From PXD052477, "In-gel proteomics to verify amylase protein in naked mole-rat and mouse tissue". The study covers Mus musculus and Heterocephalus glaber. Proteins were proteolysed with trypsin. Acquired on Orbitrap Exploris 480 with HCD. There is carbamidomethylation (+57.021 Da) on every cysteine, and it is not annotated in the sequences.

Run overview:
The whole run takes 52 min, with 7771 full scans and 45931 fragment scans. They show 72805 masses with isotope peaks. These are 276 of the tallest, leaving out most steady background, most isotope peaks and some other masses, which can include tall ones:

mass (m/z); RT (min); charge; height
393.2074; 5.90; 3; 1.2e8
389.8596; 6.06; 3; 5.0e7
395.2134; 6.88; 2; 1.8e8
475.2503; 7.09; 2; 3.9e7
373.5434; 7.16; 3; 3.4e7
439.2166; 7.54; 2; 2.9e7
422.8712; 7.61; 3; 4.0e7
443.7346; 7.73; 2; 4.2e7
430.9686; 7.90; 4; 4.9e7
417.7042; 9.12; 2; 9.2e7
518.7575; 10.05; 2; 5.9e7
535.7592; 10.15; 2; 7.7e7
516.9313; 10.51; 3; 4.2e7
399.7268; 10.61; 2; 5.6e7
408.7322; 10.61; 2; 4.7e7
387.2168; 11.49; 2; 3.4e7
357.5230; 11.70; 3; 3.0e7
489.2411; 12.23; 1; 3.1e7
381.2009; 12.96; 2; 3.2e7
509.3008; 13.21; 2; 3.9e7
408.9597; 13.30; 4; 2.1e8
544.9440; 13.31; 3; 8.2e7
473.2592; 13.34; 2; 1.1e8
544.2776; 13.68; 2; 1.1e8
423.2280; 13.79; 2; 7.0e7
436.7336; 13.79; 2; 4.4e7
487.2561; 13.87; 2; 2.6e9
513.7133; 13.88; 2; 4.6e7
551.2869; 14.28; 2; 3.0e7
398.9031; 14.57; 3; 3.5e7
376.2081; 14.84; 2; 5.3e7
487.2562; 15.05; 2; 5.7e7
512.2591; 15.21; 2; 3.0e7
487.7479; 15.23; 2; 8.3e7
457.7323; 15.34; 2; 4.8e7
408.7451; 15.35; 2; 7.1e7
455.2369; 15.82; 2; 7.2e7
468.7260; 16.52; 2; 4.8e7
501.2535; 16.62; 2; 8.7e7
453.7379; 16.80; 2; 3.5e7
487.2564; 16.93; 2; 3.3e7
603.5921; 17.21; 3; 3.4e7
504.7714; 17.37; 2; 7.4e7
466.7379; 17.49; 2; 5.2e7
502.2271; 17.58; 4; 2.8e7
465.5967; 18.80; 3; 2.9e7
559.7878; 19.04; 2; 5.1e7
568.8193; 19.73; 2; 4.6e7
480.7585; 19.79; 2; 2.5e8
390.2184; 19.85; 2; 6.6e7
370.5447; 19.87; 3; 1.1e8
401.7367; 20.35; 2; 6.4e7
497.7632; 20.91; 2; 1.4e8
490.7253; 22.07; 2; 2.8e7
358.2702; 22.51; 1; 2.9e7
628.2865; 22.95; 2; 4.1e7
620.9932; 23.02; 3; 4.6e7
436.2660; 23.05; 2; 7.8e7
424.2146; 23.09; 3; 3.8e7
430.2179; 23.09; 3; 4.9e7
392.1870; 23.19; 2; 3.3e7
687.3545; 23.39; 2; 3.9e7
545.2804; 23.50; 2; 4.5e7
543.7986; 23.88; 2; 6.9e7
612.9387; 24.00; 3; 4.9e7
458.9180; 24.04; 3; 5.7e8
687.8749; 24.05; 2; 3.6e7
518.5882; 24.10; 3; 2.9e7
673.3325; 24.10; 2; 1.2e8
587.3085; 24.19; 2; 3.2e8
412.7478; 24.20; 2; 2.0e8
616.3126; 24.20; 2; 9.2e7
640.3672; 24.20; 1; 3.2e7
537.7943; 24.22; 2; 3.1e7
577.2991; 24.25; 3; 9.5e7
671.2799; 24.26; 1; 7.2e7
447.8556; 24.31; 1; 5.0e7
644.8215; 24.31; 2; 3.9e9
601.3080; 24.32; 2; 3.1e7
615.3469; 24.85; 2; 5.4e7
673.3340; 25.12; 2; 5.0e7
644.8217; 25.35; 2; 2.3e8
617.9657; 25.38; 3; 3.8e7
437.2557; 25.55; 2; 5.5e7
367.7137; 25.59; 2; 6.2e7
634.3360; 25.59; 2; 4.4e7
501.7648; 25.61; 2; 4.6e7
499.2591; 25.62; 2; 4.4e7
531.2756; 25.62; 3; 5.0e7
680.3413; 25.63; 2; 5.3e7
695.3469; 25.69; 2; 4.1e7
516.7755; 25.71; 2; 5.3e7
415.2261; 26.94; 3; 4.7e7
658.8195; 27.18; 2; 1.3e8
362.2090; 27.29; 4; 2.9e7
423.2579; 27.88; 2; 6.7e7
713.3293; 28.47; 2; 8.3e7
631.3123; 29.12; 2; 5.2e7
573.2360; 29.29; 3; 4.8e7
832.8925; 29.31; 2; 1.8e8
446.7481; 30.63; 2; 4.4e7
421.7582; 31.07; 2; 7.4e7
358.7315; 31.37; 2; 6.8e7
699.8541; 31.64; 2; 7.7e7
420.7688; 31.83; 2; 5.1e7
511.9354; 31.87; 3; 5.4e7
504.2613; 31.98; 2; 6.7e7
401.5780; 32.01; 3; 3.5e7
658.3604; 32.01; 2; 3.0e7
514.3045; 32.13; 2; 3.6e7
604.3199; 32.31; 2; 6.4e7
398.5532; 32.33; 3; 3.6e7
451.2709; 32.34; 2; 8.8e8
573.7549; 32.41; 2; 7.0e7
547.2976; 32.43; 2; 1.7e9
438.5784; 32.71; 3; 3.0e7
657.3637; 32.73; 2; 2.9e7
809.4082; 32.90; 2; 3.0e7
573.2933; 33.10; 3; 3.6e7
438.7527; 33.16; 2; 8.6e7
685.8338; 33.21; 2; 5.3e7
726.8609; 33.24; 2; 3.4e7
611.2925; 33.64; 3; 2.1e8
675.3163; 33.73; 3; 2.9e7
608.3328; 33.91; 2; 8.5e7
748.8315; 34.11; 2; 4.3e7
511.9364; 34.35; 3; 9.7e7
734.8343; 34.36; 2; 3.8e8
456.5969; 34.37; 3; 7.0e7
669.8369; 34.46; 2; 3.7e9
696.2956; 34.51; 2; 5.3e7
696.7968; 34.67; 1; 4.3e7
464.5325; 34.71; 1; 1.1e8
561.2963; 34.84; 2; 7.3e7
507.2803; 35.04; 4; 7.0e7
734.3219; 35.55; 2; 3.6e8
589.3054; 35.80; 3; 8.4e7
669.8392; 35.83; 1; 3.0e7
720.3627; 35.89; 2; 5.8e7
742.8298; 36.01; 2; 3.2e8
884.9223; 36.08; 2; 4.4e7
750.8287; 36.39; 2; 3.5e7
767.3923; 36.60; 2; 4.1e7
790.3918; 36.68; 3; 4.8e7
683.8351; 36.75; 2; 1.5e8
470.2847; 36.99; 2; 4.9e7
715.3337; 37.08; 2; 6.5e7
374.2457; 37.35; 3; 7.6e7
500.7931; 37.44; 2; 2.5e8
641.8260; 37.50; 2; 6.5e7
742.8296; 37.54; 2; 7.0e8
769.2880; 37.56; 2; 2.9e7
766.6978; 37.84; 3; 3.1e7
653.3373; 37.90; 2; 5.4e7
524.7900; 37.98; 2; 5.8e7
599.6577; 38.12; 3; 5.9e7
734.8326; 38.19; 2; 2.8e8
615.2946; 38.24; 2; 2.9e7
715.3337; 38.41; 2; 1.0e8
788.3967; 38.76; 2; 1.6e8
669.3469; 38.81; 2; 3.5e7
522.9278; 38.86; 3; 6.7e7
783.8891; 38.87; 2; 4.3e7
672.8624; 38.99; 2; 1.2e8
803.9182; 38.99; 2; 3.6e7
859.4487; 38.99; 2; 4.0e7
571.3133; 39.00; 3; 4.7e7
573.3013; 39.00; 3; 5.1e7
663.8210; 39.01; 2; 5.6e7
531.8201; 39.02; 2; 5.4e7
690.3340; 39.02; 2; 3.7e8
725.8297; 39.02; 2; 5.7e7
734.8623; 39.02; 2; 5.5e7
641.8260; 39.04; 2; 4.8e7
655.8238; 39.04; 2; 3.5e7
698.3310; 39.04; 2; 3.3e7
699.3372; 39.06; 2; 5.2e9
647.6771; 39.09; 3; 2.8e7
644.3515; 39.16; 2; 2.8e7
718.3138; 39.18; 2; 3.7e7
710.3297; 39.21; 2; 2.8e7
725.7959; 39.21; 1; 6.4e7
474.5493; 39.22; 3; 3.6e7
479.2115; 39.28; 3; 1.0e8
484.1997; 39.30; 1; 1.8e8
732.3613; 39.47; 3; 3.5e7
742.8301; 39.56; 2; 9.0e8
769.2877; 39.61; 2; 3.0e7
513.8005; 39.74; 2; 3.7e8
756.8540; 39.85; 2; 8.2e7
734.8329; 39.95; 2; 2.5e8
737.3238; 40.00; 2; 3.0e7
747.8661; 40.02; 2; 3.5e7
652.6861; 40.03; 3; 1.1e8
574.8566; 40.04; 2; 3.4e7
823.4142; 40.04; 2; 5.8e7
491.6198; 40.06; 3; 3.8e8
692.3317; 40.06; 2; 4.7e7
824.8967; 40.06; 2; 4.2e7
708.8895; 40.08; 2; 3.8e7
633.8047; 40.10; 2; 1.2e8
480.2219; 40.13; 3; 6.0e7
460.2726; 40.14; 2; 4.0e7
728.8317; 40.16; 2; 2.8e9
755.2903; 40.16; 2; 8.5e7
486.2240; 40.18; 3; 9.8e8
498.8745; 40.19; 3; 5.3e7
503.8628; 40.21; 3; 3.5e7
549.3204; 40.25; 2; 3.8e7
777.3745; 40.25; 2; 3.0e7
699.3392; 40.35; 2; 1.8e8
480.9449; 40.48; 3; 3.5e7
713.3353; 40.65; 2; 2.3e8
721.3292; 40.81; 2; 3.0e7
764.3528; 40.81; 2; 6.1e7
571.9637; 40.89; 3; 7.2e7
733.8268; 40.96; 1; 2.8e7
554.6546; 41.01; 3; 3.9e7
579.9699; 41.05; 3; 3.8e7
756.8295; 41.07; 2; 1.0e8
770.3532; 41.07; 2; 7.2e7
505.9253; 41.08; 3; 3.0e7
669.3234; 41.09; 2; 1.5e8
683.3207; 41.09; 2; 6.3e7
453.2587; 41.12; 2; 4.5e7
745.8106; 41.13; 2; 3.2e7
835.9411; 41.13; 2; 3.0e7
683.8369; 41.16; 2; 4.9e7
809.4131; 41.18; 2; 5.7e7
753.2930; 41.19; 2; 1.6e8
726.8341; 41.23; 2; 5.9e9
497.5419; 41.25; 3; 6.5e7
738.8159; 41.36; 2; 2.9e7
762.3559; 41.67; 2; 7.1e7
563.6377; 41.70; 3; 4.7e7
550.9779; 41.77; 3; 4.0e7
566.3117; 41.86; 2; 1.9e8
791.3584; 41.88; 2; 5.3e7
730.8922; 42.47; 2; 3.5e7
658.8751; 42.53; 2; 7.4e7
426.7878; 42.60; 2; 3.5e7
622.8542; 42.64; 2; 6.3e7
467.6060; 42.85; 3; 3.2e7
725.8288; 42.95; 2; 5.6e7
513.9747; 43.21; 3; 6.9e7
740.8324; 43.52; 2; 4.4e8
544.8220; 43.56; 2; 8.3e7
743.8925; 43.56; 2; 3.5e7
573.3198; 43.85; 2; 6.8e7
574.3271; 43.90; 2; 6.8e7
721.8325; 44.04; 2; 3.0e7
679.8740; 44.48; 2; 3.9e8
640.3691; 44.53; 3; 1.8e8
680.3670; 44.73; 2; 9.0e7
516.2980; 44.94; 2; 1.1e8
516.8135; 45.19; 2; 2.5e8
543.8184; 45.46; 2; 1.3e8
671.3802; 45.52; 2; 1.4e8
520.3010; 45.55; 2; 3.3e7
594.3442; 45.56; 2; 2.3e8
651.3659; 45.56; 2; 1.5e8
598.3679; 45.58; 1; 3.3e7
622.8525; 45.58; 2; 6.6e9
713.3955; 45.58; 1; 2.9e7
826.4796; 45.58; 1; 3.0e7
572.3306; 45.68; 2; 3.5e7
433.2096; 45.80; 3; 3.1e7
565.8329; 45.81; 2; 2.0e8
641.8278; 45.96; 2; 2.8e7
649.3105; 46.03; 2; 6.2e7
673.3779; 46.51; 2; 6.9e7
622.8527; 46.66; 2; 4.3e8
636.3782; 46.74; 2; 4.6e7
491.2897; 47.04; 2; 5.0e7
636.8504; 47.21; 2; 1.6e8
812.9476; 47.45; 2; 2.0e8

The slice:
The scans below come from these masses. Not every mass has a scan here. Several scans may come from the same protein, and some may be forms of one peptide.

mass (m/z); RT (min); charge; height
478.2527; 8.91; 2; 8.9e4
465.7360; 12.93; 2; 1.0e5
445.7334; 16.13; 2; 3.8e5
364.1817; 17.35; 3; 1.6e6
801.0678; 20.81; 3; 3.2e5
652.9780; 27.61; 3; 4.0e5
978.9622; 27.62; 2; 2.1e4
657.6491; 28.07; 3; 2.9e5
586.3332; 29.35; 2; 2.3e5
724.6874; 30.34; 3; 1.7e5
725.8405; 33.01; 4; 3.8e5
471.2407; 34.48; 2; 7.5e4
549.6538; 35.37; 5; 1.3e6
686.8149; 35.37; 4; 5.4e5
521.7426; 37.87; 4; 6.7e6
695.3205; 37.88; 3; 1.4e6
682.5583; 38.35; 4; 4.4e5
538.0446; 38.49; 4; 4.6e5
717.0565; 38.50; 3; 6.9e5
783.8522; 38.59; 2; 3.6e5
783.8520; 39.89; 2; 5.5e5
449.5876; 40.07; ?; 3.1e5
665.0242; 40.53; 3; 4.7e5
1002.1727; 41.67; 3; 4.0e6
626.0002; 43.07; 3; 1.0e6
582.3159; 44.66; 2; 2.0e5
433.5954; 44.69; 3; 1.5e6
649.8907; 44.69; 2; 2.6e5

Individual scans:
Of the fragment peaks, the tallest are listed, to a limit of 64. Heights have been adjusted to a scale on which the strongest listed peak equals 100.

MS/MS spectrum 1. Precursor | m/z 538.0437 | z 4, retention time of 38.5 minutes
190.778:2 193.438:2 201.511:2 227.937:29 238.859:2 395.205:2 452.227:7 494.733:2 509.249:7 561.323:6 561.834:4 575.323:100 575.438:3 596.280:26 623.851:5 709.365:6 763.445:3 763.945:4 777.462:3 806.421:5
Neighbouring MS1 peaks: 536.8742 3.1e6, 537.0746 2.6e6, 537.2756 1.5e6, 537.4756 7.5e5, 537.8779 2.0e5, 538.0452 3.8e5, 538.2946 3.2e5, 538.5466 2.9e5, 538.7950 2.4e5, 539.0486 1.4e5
Best hit: REELPSLRPAPPPISGGGYR (fairly confident, 90%)
Identified fragments: 395.205 [y3], 452.227 [y4], 509.249 [y5], 575.323 [b10++], 596.280 [y6], 623.851 [b11++], 709.365 [y7], 806.421 [y8]

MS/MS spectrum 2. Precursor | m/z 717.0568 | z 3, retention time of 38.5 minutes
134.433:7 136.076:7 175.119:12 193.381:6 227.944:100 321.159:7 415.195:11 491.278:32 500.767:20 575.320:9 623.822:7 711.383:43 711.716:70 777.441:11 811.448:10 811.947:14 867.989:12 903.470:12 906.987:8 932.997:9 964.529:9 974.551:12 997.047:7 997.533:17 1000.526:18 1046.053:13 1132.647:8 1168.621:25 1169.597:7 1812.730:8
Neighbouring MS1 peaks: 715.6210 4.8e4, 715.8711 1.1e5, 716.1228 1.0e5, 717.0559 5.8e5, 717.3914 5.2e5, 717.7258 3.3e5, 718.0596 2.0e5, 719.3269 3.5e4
Best hit: REELPSLRPAPPPISGGGYR (fairly confident, 90%)
Identified fragments: 136.076 [imm(Y)], 175.119 [y1], 321.159 [y2-NH3], 415.195 [b3], 491.278 [b8++], 500.767 [y10++], 575.320 [b10++], 711.383 [prec-NH3+++], 711.716 [prec-NH3+++ iso1], 777.441 [b14++], 811.448 [y16++], 811.947 [b15-H2O++], 867.989 [y17++], 903.470 [y9], 964.529 [b8-NH3], 1000.526 [y10], 1168.621 [y12]

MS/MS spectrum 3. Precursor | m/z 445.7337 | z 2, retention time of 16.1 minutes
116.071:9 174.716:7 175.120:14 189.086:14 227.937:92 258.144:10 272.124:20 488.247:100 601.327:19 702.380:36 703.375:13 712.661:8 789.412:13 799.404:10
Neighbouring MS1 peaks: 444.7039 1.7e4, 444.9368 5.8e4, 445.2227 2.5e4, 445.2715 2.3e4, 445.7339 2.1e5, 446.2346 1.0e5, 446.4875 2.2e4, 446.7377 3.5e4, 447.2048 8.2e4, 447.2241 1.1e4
Best hit: TSTLPSER (confident, 99%)
Identified fragments: 175.120 [y1], 189.086 [b2], 272.124 [b3-H2O], 488.247 [y4], 601.327 [y5], 702.380 [y6], 789.412 [y7]

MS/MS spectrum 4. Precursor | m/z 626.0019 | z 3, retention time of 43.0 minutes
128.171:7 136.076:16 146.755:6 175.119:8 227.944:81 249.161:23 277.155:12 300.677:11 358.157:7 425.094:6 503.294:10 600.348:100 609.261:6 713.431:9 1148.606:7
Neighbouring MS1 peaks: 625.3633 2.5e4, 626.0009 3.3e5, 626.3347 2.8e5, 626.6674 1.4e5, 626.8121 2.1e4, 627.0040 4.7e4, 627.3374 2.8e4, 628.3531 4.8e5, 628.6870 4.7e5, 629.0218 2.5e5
Best hit: IYIDETVNTNIPTNLR (fairly confident, 90%)
Identified fragments: 136.076 [imm(Y)], 175.119 [y1], 249.161 [a2], 277.155 [b2], 300.677 [y5++], 503.294 [y4], 600.348 [y5], 713.431 [y6]

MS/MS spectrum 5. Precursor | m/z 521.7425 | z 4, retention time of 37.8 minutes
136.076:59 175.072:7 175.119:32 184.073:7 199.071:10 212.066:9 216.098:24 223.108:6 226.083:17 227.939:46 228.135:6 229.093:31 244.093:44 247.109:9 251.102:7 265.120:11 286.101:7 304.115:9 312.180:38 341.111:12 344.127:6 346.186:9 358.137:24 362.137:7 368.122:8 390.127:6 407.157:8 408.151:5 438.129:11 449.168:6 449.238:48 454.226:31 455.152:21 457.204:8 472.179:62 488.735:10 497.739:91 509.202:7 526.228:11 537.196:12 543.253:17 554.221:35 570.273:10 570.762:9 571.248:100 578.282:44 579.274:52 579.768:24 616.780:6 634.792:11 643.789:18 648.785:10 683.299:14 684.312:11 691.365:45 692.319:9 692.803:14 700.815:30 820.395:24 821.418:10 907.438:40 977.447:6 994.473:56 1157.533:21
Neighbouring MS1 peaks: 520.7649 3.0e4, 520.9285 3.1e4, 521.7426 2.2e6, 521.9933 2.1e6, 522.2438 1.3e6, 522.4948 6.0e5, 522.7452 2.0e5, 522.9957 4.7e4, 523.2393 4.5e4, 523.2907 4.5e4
Best hit: NNENVINEYSSELEHHR (confident, 99%)
Identified fragments: 136.076 [imm(Y)], 175.072 [internal-SS], 175.119 [y1], 212.066 [b2-NH3], 216.098 [internal-NE-CO], 223.108 [internal-YS-CO], 226.083 [internal-NE-H2O], 228.135 [internal-IN], 229.093 [b2], 244.093 [internal-NE], 251.102 [internal-YS], 286.101 [internal-SSE-H2O], 304.115 [internal-SSE], 312.180 [y2], 341.111 [b3-NH3], 346.186 [y5++], 358.137 [b3], 407.157 [internal-NEY], 449.238 [y3], 454.226 [y7++], 455.152 [b4-NH3], 457.204 [internal-NENV], 472.179 [b4], 488.735 [y8-H2O++], 497.739 [y8++], 543.253 [a5], 554.221 [b5-NH3], 570.273 [y9-H2O++], 570.762 [y9-NH3++], 571.248 [b5], 578.282 [y4], 579.274 [y9++], 634.792 [y10-H2O++], 643.789 [y10++], 691.365 [y5], 700.815 [y11++], 907.438 [y7], 977.447 [y8-NH3], 994.473 [y8], 1157.533 [y9]

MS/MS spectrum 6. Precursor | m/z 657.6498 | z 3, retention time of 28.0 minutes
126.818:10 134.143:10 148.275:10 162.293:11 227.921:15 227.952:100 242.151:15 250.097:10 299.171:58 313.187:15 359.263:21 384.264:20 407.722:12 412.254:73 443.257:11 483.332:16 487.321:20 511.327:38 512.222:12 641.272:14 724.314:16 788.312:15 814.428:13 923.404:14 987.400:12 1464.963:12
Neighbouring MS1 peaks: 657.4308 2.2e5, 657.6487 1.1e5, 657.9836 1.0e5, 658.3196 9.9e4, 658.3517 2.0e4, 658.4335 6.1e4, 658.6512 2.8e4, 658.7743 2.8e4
Best hit: IQKLESDVAAQM(+15.99)EYCR(+14.02) (doubtful, 25%) / IQKLESDVAAQM(+15.99)E(+14.02)YCR (doubtful, 15%) / something else (tentative, 60%)
The fragments leave the site open.
Identified fragments (best match): 242.151 [b2], 407.722 [b7++], 483.332 [b4], 512.222 [y3], 641.272 [y4], 724.314 [y5-CH4SO], 788.312 [y5], 814.428 [b7], 923.404 [y7-CH4SO], 987.400 [y7]

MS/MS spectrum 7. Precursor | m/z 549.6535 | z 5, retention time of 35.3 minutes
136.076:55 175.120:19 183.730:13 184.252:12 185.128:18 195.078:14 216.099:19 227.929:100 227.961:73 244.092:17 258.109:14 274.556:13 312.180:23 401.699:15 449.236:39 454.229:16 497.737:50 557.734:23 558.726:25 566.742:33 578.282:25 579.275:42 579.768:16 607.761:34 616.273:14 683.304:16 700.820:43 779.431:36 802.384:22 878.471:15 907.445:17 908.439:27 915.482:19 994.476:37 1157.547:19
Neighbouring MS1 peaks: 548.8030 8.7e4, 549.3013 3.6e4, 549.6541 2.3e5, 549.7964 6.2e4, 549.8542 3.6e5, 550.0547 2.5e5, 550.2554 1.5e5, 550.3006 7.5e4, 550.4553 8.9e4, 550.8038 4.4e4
Relative to scan 5, this peptide measures about 660.29 Da heavier. Shared peaks include scan 5's y4, y7, y7++, y8, y8++, y9, y9++ and y11++.
Best hit: QEQM(+15.99)KNNENVINEYSSELEHHR (confident, 99%)
Identified fragments: 136.076 [imm(Y)], 175.120 [y1], 216.099 [internal-NE-CO], 244.092 [internal-NE], 258.109 [b2], 312.180 [y2], 401.699 [y6-H2O++], 449.236 [y3], 454.229 [y7++], 497.737 [y8++], 557.734 [b9-H2O++], 566.742 [b9++], 578.282 [y4], 579.275 [y9++], 607.761 [b10-NH3++], 616.273 [b10++], 700.820 [y11++], 907.445 [y7], 994.476 [y8], 1157.547 [y9]

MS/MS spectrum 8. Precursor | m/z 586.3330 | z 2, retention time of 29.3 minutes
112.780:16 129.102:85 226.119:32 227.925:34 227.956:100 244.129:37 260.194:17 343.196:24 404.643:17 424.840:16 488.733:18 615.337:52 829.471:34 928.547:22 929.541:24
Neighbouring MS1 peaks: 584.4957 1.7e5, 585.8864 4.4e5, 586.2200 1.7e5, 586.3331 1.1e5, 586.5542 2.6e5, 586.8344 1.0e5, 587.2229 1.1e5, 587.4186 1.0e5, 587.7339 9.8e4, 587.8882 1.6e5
Best hit: DKVLTPEELK (fairly confident, 90%)
Identified fragments: 129.102 [y1-H2O], 226.119 [b2-H2O], 244.129 [b2], 260.194 [y2], 343.196 [b3], 615.337 [y5], 829.471 [y7], 928.547 [y8]

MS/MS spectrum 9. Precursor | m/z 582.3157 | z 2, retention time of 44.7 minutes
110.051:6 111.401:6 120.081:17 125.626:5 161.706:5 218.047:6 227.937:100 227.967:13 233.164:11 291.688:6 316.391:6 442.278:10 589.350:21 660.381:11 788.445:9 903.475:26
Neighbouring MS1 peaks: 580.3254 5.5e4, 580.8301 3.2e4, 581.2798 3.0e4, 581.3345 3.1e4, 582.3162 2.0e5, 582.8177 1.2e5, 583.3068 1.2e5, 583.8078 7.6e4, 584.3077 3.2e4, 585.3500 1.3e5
Best hit: IFDQAFGLPR (confident, 99%)
Identified fragments: 120.081 [imm(F)], 233.164 [a2], 442.278 [y4], 589.350 [y5], 660.381 [y6], 788.445 [y7], 903.475 [y8]

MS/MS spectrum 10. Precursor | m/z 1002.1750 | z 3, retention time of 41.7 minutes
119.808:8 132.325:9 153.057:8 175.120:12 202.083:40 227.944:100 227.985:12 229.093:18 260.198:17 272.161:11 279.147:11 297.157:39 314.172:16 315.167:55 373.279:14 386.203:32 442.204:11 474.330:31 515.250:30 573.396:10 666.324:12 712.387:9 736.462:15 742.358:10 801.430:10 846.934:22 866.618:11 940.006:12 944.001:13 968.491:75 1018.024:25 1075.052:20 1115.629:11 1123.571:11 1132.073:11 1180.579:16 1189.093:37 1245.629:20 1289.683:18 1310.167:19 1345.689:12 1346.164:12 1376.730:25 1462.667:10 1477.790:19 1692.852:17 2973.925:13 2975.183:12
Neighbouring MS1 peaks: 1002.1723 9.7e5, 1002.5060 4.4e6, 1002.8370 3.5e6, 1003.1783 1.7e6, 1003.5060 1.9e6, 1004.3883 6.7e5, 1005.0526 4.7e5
Best hit: NSIAELNNNVGSVSQTSSSNHQYVTLLK (confident, 99%)
Identified fragments: 202.083 [b2], 229.093 [internal-NN], 260.198 [y2], 272.161 [internal-SIA], 297.157 [b3-H2O], 314.172 [internal-IAE], 315.167 [b3], 373.279 [y3], 386.203 [b4], 442.204 [internal-NNNV], 474.330 [y4], 515.250 [b5], 573.396 [y5], 736.462 [y6], 846.934 [y15++], 968.491 [y18++], 1018.024 [y19++], 1075.052 [y20++], 1115.629 [y9], 1123.571 [y21-NH3++], 1132.073 [y21++], 1180.579 [y22-NH3++], 1189.093 [y22++], 1245.629 [y23++], 1289.683 [y11], 1310.167 [y24++], 1345.689 [y25++], 1376.730 [y12], 1477.790 [y13], 1692.852 [y15]

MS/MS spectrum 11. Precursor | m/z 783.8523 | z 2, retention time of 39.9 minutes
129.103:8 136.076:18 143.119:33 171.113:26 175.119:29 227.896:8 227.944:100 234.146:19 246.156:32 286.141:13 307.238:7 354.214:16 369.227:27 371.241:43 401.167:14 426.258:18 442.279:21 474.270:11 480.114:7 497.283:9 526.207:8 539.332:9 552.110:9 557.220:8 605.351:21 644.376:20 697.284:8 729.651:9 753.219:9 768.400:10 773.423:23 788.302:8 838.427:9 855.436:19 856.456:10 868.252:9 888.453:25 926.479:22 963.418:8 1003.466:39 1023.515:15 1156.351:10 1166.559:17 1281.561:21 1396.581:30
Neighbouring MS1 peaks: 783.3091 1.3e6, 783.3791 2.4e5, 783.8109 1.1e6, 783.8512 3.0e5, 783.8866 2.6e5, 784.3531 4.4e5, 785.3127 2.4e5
Best hit: AVDDYDDEGLLDAR (confident, 99%)
Identified fragments: 136.076 [imm(Y)], 143.119 [a2], 171.113 [b2], 175.119 [y1], 246.156 [y2], 286.141 [b3], 401.167 [b4], 474.270 [y4], 644.376 [y6], 773.423 [y7], 888.453 [y8], 1003.466 [y9], 1281.561 [y11], 1396.581 [y12]

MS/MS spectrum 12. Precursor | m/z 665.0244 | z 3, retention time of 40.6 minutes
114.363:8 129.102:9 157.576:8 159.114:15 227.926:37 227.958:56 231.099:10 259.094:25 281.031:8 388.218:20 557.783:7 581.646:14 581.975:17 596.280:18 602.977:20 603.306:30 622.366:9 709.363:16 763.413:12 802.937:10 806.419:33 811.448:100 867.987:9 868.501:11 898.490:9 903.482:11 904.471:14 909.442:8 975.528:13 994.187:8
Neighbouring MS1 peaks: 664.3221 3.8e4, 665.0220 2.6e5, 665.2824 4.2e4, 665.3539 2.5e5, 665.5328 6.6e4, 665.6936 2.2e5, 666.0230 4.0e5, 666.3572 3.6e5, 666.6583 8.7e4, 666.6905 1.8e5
Against scan 1, this peptide measures about 156.09 Da lighter. Recurring here: scan 1's y6, y7 and y8.
Best hit: EELPSLRPAPPPISGGGYR (fairly confident, 90%)
Identified fragments: 231.099 [a2], 259.094 [b2], 596.280 [y6], 622.366 [internal-PSLRPA], 709.363 [y7], 802.937 [y16-NH3++], 806.419 [y8], 811.448 [y16++], 867.987 [y17++], 903.482 [y9], 975.528 [b9-H2O]

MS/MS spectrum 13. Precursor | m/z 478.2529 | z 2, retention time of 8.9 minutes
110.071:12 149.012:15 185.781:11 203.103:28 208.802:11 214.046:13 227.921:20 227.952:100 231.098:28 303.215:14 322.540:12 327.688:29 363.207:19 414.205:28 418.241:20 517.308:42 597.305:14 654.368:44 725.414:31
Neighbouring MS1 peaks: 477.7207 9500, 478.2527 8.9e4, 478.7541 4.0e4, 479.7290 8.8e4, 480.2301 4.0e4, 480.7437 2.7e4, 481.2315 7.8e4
Best hit: TEAHVDRK (confident, 99%)
Identified fragments: 110.071 [imm(H)], 203.103 [a2], 231.098 [b2], 303.215 [y2], 327.688 [y5++], 363.207 [y6++], 418.241 [y3], 517.308 [y4], 654.368 [y5], 725.414 [y6]

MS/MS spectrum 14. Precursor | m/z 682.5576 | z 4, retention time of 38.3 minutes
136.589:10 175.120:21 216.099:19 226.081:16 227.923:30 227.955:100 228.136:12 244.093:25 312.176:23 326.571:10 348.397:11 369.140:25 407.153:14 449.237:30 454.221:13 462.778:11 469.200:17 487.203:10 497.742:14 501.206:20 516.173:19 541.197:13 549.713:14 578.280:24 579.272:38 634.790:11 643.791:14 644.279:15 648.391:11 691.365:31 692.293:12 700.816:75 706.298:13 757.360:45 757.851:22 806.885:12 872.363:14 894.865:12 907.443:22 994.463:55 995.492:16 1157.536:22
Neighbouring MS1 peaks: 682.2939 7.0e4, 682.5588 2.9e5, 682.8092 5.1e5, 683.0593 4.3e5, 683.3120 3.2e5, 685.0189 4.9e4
Relative to scan 7, the neutral mass is about 17.03 Da lighter. Recurring here: scan 7's y4, y7, y7++, y8, y8++, y9, y9++ and y11++.
Best hit: (-17.03)-QEQM(+15.99)KNNENVINEYSSELEHHR (confident, 99%)
Identified fragments: 175.120 [y1], 216.099 [internal-NE-CO], 226.081 [internal-NE-H2O], 228.136 [internal-IN], 244.093 [internal-NE], 312.176 [y2], 369.140 [b3], 449.237 [y3], 454.221 [y7++], 497.742 [y8++], 501.206 [b8++], 516.173 [b4], 549.713 [b9-NH3++], 578.280 [y4], 579.272 [y9++], 634.790 [y10-H2O++], 643.791 [y10++], 644.279 [b5], 691.365 [y5], 692.293 [y11-NH3++], 700.816 [y11++], 757.360 [y12++], 806.885 [y13++], 872.363 [b7], 907.443 [y7], 994.463 [y8], 1157.536 [y9]

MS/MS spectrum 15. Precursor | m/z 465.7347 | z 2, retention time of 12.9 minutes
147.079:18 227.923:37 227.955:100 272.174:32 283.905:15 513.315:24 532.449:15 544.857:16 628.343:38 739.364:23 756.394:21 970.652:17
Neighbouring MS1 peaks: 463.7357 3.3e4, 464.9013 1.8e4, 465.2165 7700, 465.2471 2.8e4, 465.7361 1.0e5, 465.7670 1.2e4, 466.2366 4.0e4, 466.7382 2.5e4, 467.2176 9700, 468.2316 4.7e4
Best hit: SSQDLQPR (confident, 99%)
Identified fragments: 147.079 [a2], 272.174 [y2], 513.315 [y4], 628.343 [y5], 739.364 [y6-NH3], 756.394 [y6]

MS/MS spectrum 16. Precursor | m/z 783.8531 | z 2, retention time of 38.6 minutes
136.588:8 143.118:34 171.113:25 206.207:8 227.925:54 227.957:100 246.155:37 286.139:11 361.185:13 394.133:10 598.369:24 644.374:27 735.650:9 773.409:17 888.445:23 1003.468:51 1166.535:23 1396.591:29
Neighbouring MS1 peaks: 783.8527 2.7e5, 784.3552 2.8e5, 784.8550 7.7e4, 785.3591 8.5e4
The same precursor as scan 11. Recurring here: scan 11's b2, b3, y2, y6, y7, y8, y9 and y12.
Best hit: AVDDYDDEGLLDAR (confident, 99%)
Identified fragments: 143.118 [a2], 171.113 [b2], 246.155 [y2], 286.139 [b3], 361.185 [y3], 644.374 [y6], 773.409 [y7], 888.445 [y8], 1003.468 [y9], 1166.535 [y10], 1396.591 [y12]

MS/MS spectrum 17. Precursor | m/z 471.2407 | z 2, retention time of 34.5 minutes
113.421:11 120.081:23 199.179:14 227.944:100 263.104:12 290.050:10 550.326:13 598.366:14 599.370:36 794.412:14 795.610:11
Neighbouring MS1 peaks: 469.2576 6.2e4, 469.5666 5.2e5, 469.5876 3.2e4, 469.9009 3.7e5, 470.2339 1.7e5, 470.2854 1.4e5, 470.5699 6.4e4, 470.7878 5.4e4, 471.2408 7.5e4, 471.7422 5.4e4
Best hit: FDEVLYR (fairly confident, 95%)
Identified fragments: 120.081 [imm(F)], 263.104 [b2], 550.326 [y4], 794.412 [y6]

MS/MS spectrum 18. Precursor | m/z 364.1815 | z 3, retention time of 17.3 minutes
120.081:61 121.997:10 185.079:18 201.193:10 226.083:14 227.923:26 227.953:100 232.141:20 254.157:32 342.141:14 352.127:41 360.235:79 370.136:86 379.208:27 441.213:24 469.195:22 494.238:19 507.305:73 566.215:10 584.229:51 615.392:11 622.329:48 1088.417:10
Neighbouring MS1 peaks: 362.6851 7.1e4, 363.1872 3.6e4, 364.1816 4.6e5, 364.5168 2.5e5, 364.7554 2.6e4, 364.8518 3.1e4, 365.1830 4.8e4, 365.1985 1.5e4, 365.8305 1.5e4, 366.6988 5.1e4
Best hit: QDGS(-18.01)VDFGRK (tentative, 45%) / QD(-18.01)GSVDFGRK (tentative, 40%) / something else (doubtful, 15%)
The fragments leave the site open.
Identified fragments (best match): 120.081 [imm(F)], 226.083 [b2-H2O], 254.157 [y4++], 342.141 [a4], 352.127 [b4-H2O], 360.235 [y3], 370.136 [b4], 469.195 [b5], 507.305 [y4], 566.215 [b6-H2O], 584.229 [b6], 622.329 [y5]

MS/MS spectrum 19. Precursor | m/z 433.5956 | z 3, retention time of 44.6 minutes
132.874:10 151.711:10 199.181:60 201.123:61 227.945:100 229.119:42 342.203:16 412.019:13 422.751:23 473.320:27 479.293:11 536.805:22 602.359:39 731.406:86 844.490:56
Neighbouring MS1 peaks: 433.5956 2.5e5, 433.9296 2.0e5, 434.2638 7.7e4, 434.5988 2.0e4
Best hit: LIDLLEEGLKR (confident, 99%)
Identified fragments: 199.181 [a2], 201.123 [internal-ID-CO], 229.119 [internal-ID], 342.203 [b3], 422.751 [y7++], 473.320 [y4], 479.293 [y8++], 536.805 [y9++], 602.359 [y5], 731.406 [y6], 844.490 [y7]

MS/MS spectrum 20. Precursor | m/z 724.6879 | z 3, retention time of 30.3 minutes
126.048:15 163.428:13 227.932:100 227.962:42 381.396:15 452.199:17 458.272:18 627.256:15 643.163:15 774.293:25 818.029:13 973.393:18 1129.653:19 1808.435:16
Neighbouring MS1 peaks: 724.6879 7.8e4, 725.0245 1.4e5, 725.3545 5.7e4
Best hit: SKIQKLESDVAAQM(+15.99)EYCR (tentative, 60%) / something else (tentative, 40%)
Identified fragments: 627.256 [y4], 774.293 [y5], 973.393 [y7]

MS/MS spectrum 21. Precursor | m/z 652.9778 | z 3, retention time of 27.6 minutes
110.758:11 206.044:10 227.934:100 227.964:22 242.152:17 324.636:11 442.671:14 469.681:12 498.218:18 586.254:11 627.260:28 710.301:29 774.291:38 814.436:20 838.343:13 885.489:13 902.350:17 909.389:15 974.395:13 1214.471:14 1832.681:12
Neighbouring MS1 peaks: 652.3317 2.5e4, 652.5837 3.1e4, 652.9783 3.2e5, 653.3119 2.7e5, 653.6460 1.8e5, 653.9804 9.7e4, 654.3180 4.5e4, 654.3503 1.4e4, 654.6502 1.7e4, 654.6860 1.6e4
Best hit: IQKLESDVAAQM(+15.99)EYCR (fairly confident, 90%)
Identified fragments: 242.152 [b2], 442.671 [y6-H2O++], 498.218 [y3], 627.260 [y4], 710.301 [y5-CH4SO], 774.291 [y5], 814.436 [b7], 902.350 [y6], 909.389 [y7-CH4SO]

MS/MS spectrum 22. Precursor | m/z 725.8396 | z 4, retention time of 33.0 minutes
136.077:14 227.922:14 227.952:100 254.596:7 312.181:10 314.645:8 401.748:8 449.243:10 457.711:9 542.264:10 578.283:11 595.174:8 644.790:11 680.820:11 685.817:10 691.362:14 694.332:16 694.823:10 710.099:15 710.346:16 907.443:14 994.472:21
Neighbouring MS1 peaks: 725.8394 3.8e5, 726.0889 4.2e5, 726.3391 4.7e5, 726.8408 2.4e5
Compared with scan 7, the neutral mass is about 156.10 Da heavier. Recurring here: scan 7's y2, y3, y4, y7 and y8. Shifted by that mass, divided by the ion's charge: scan 7's b9++ to 644.790 (b10++ here), b10++ to 694.332 (b11++ here).
Best hit: RQEQM(+15.99)KNNENVINEYSSELEHHR (fairly confident, 90%)
Identified fragments: 136.077 [imm(Y)], 312.181 [y2], 449.243 [y3], 457.711 [b7-NH3++], 542.264 [b4], 578.283 [y4], 644.790 [b10++], 685.817 [b11-NH3++], 691.362 [y5], 694.332 [b11++], 907.443 [y7], 994.472 [y8]

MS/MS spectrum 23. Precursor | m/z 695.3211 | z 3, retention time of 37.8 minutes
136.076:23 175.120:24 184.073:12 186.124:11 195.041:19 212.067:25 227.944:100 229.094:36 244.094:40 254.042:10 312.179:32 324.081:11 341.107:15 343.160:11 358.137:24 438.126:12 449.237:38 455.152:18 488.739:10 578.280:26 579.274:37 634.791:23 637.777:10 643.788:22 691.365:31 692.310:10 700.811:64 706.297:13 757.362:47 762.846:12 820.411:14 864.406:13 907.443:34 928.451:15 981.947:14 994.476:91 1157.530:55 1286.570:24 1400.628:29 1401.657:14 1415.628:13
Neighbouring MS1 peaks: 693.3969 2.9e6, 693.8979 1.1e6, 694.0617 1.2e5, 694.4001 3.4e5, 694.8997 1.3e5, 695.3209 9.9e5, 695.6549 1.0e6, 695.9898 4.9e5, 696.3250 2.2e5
Same neutral mass as scan 5, at another charge and at about the same time. Shared peaks include scan 5's y4, y5, y7, y8, y9, y9++, y10++ and y11++.
Best hit: NNENVINEYSSELEHHR (confident, 99%)
Identified fragments: 136.076 [imm(Y)], 175.120 [y1], 212.067 [b2-NH3], 229.094 [b2], 244.094 [internal-NE], 312.179 [y2], 341.107 [b3-NH3], 343.160 [internal-ENV], 358.137 [b3], 449.237 [y3], 455.152 [b4-NH3], 488.739 [y8-H2O++], 578.280 [y4], 579.274 [y9++], 634.791 [y10-H2O++], 643.788 [y10++], 691.365 [y5], 692.310 [y11-NH3++], 700.811 [y11++], 757.362 [y12++], 820.411 [y6], 907.443 [y7], 994.476 [y8], 1157.530 [y9], 1286.570 [y10], 1400.628 [y11]

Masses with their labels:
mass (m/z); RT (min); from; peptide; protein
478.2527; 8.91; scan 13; TEAHVDRK; CUNH21orf33
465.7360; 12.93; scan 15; SSQDLQPR; RARS2
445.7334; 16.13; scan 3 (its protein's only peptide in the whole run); TSTLPSER; Epb41 (rests on one peptide)
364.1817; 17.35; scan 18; QDGS(-18.01)VDFGRK (site uncertain); Fgb
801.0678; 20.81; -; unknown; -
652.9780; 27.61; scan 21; IQKLESDVAAQM(+15.99)EYCR; Fgb
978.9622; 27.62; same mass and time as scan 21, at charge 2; IQKLESDVAAQM(+15.99)EYCR; Fgb
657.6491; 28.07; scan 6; IQKLESDVAAQM(+15.99)EYCR(+14.02) (only a guess); Fgb, if the peptide is right
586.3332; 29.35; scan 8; DKVLTPEELK; RARS
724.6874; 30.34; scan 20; SKIQKLESDVAAQM(+15.99)EYCR (uncertain); Fgb, if the peptide is right
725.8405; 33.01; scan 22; RQEQM(+15.99)KNNENVINEYSSELEHHR; Fgb
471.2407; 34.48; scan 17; FDEVLYR; RARS2
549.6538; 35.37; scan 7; QEQM(+15.99)KNNENVINEYSSELEHHR; Fgb
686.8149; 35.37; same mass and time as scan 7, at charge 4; QEQM(+15.99)KNNENVINEYSSELEHHR; Fgb
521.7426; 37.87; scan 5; NNENVINEYSSELEHHR; Fgb
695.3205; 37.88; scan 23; NNENVINEYSSELEHHR; Fgb
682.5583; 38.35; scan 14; (-17.03)-QEQM(+15.99)KNNENVINEYSSELEHHR; Fgb
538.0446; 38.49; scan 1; REELPSLRPAPPPISGGGYR; Fgb
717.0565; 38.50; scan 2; REELPSLRPAPPPISGGGYR; Fgb
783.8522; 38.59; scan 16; AVDDYDDEGLLDAR; Fgb
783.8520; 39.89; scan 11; AVDDYDDEGLLDAR; Fgb
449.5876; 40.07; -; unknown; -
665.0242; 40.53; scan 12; EELPSLRPAPPPISGGGYR; Fgb
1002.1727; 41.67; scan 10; NSIAELNNNVGSVSQTSSSNHQYVTLLK; Fgb
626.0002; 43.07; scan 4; IYIDETVNTNIPTNLR; Fgb
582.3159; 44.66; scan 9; IFDQAFGLPR; HSPB1
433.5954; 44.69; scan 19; LIDLLEEGLKR; RARS
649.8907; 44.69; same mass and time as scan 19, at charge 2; LIDLLEEGLKR; RARS

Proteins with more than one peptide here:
- Scans 1, 2, 4, 5, 7, 10, 11, 12, 14, 16, 18, 21, 22 and 23: 10 peptides of Fibrinogen beta chain (Fgb, G5BML3, Heterocephalus glaber). These scans cover residues 18-31, 40-59, 112-139, 145-183, 196-211 and 273-282 of its 478 residues. Scans 6 and 20 may belong here too.
- Scans 8 and 19: 2 peptides of Arginine--tRNA ligase, cytoplasmic (RARS, G5BP47, Heterocephalus glaber). These scans cover residues 462-472 and 483-492 of its 660 residues.
- Scans 15 and 17: 2 peptides of Probable arginine--tRNA ligase, mitochondrial (RARS2, A0A0P6J7B5, Heterocephalus glaber). These scans cover residues 505-519 of its 578 residues.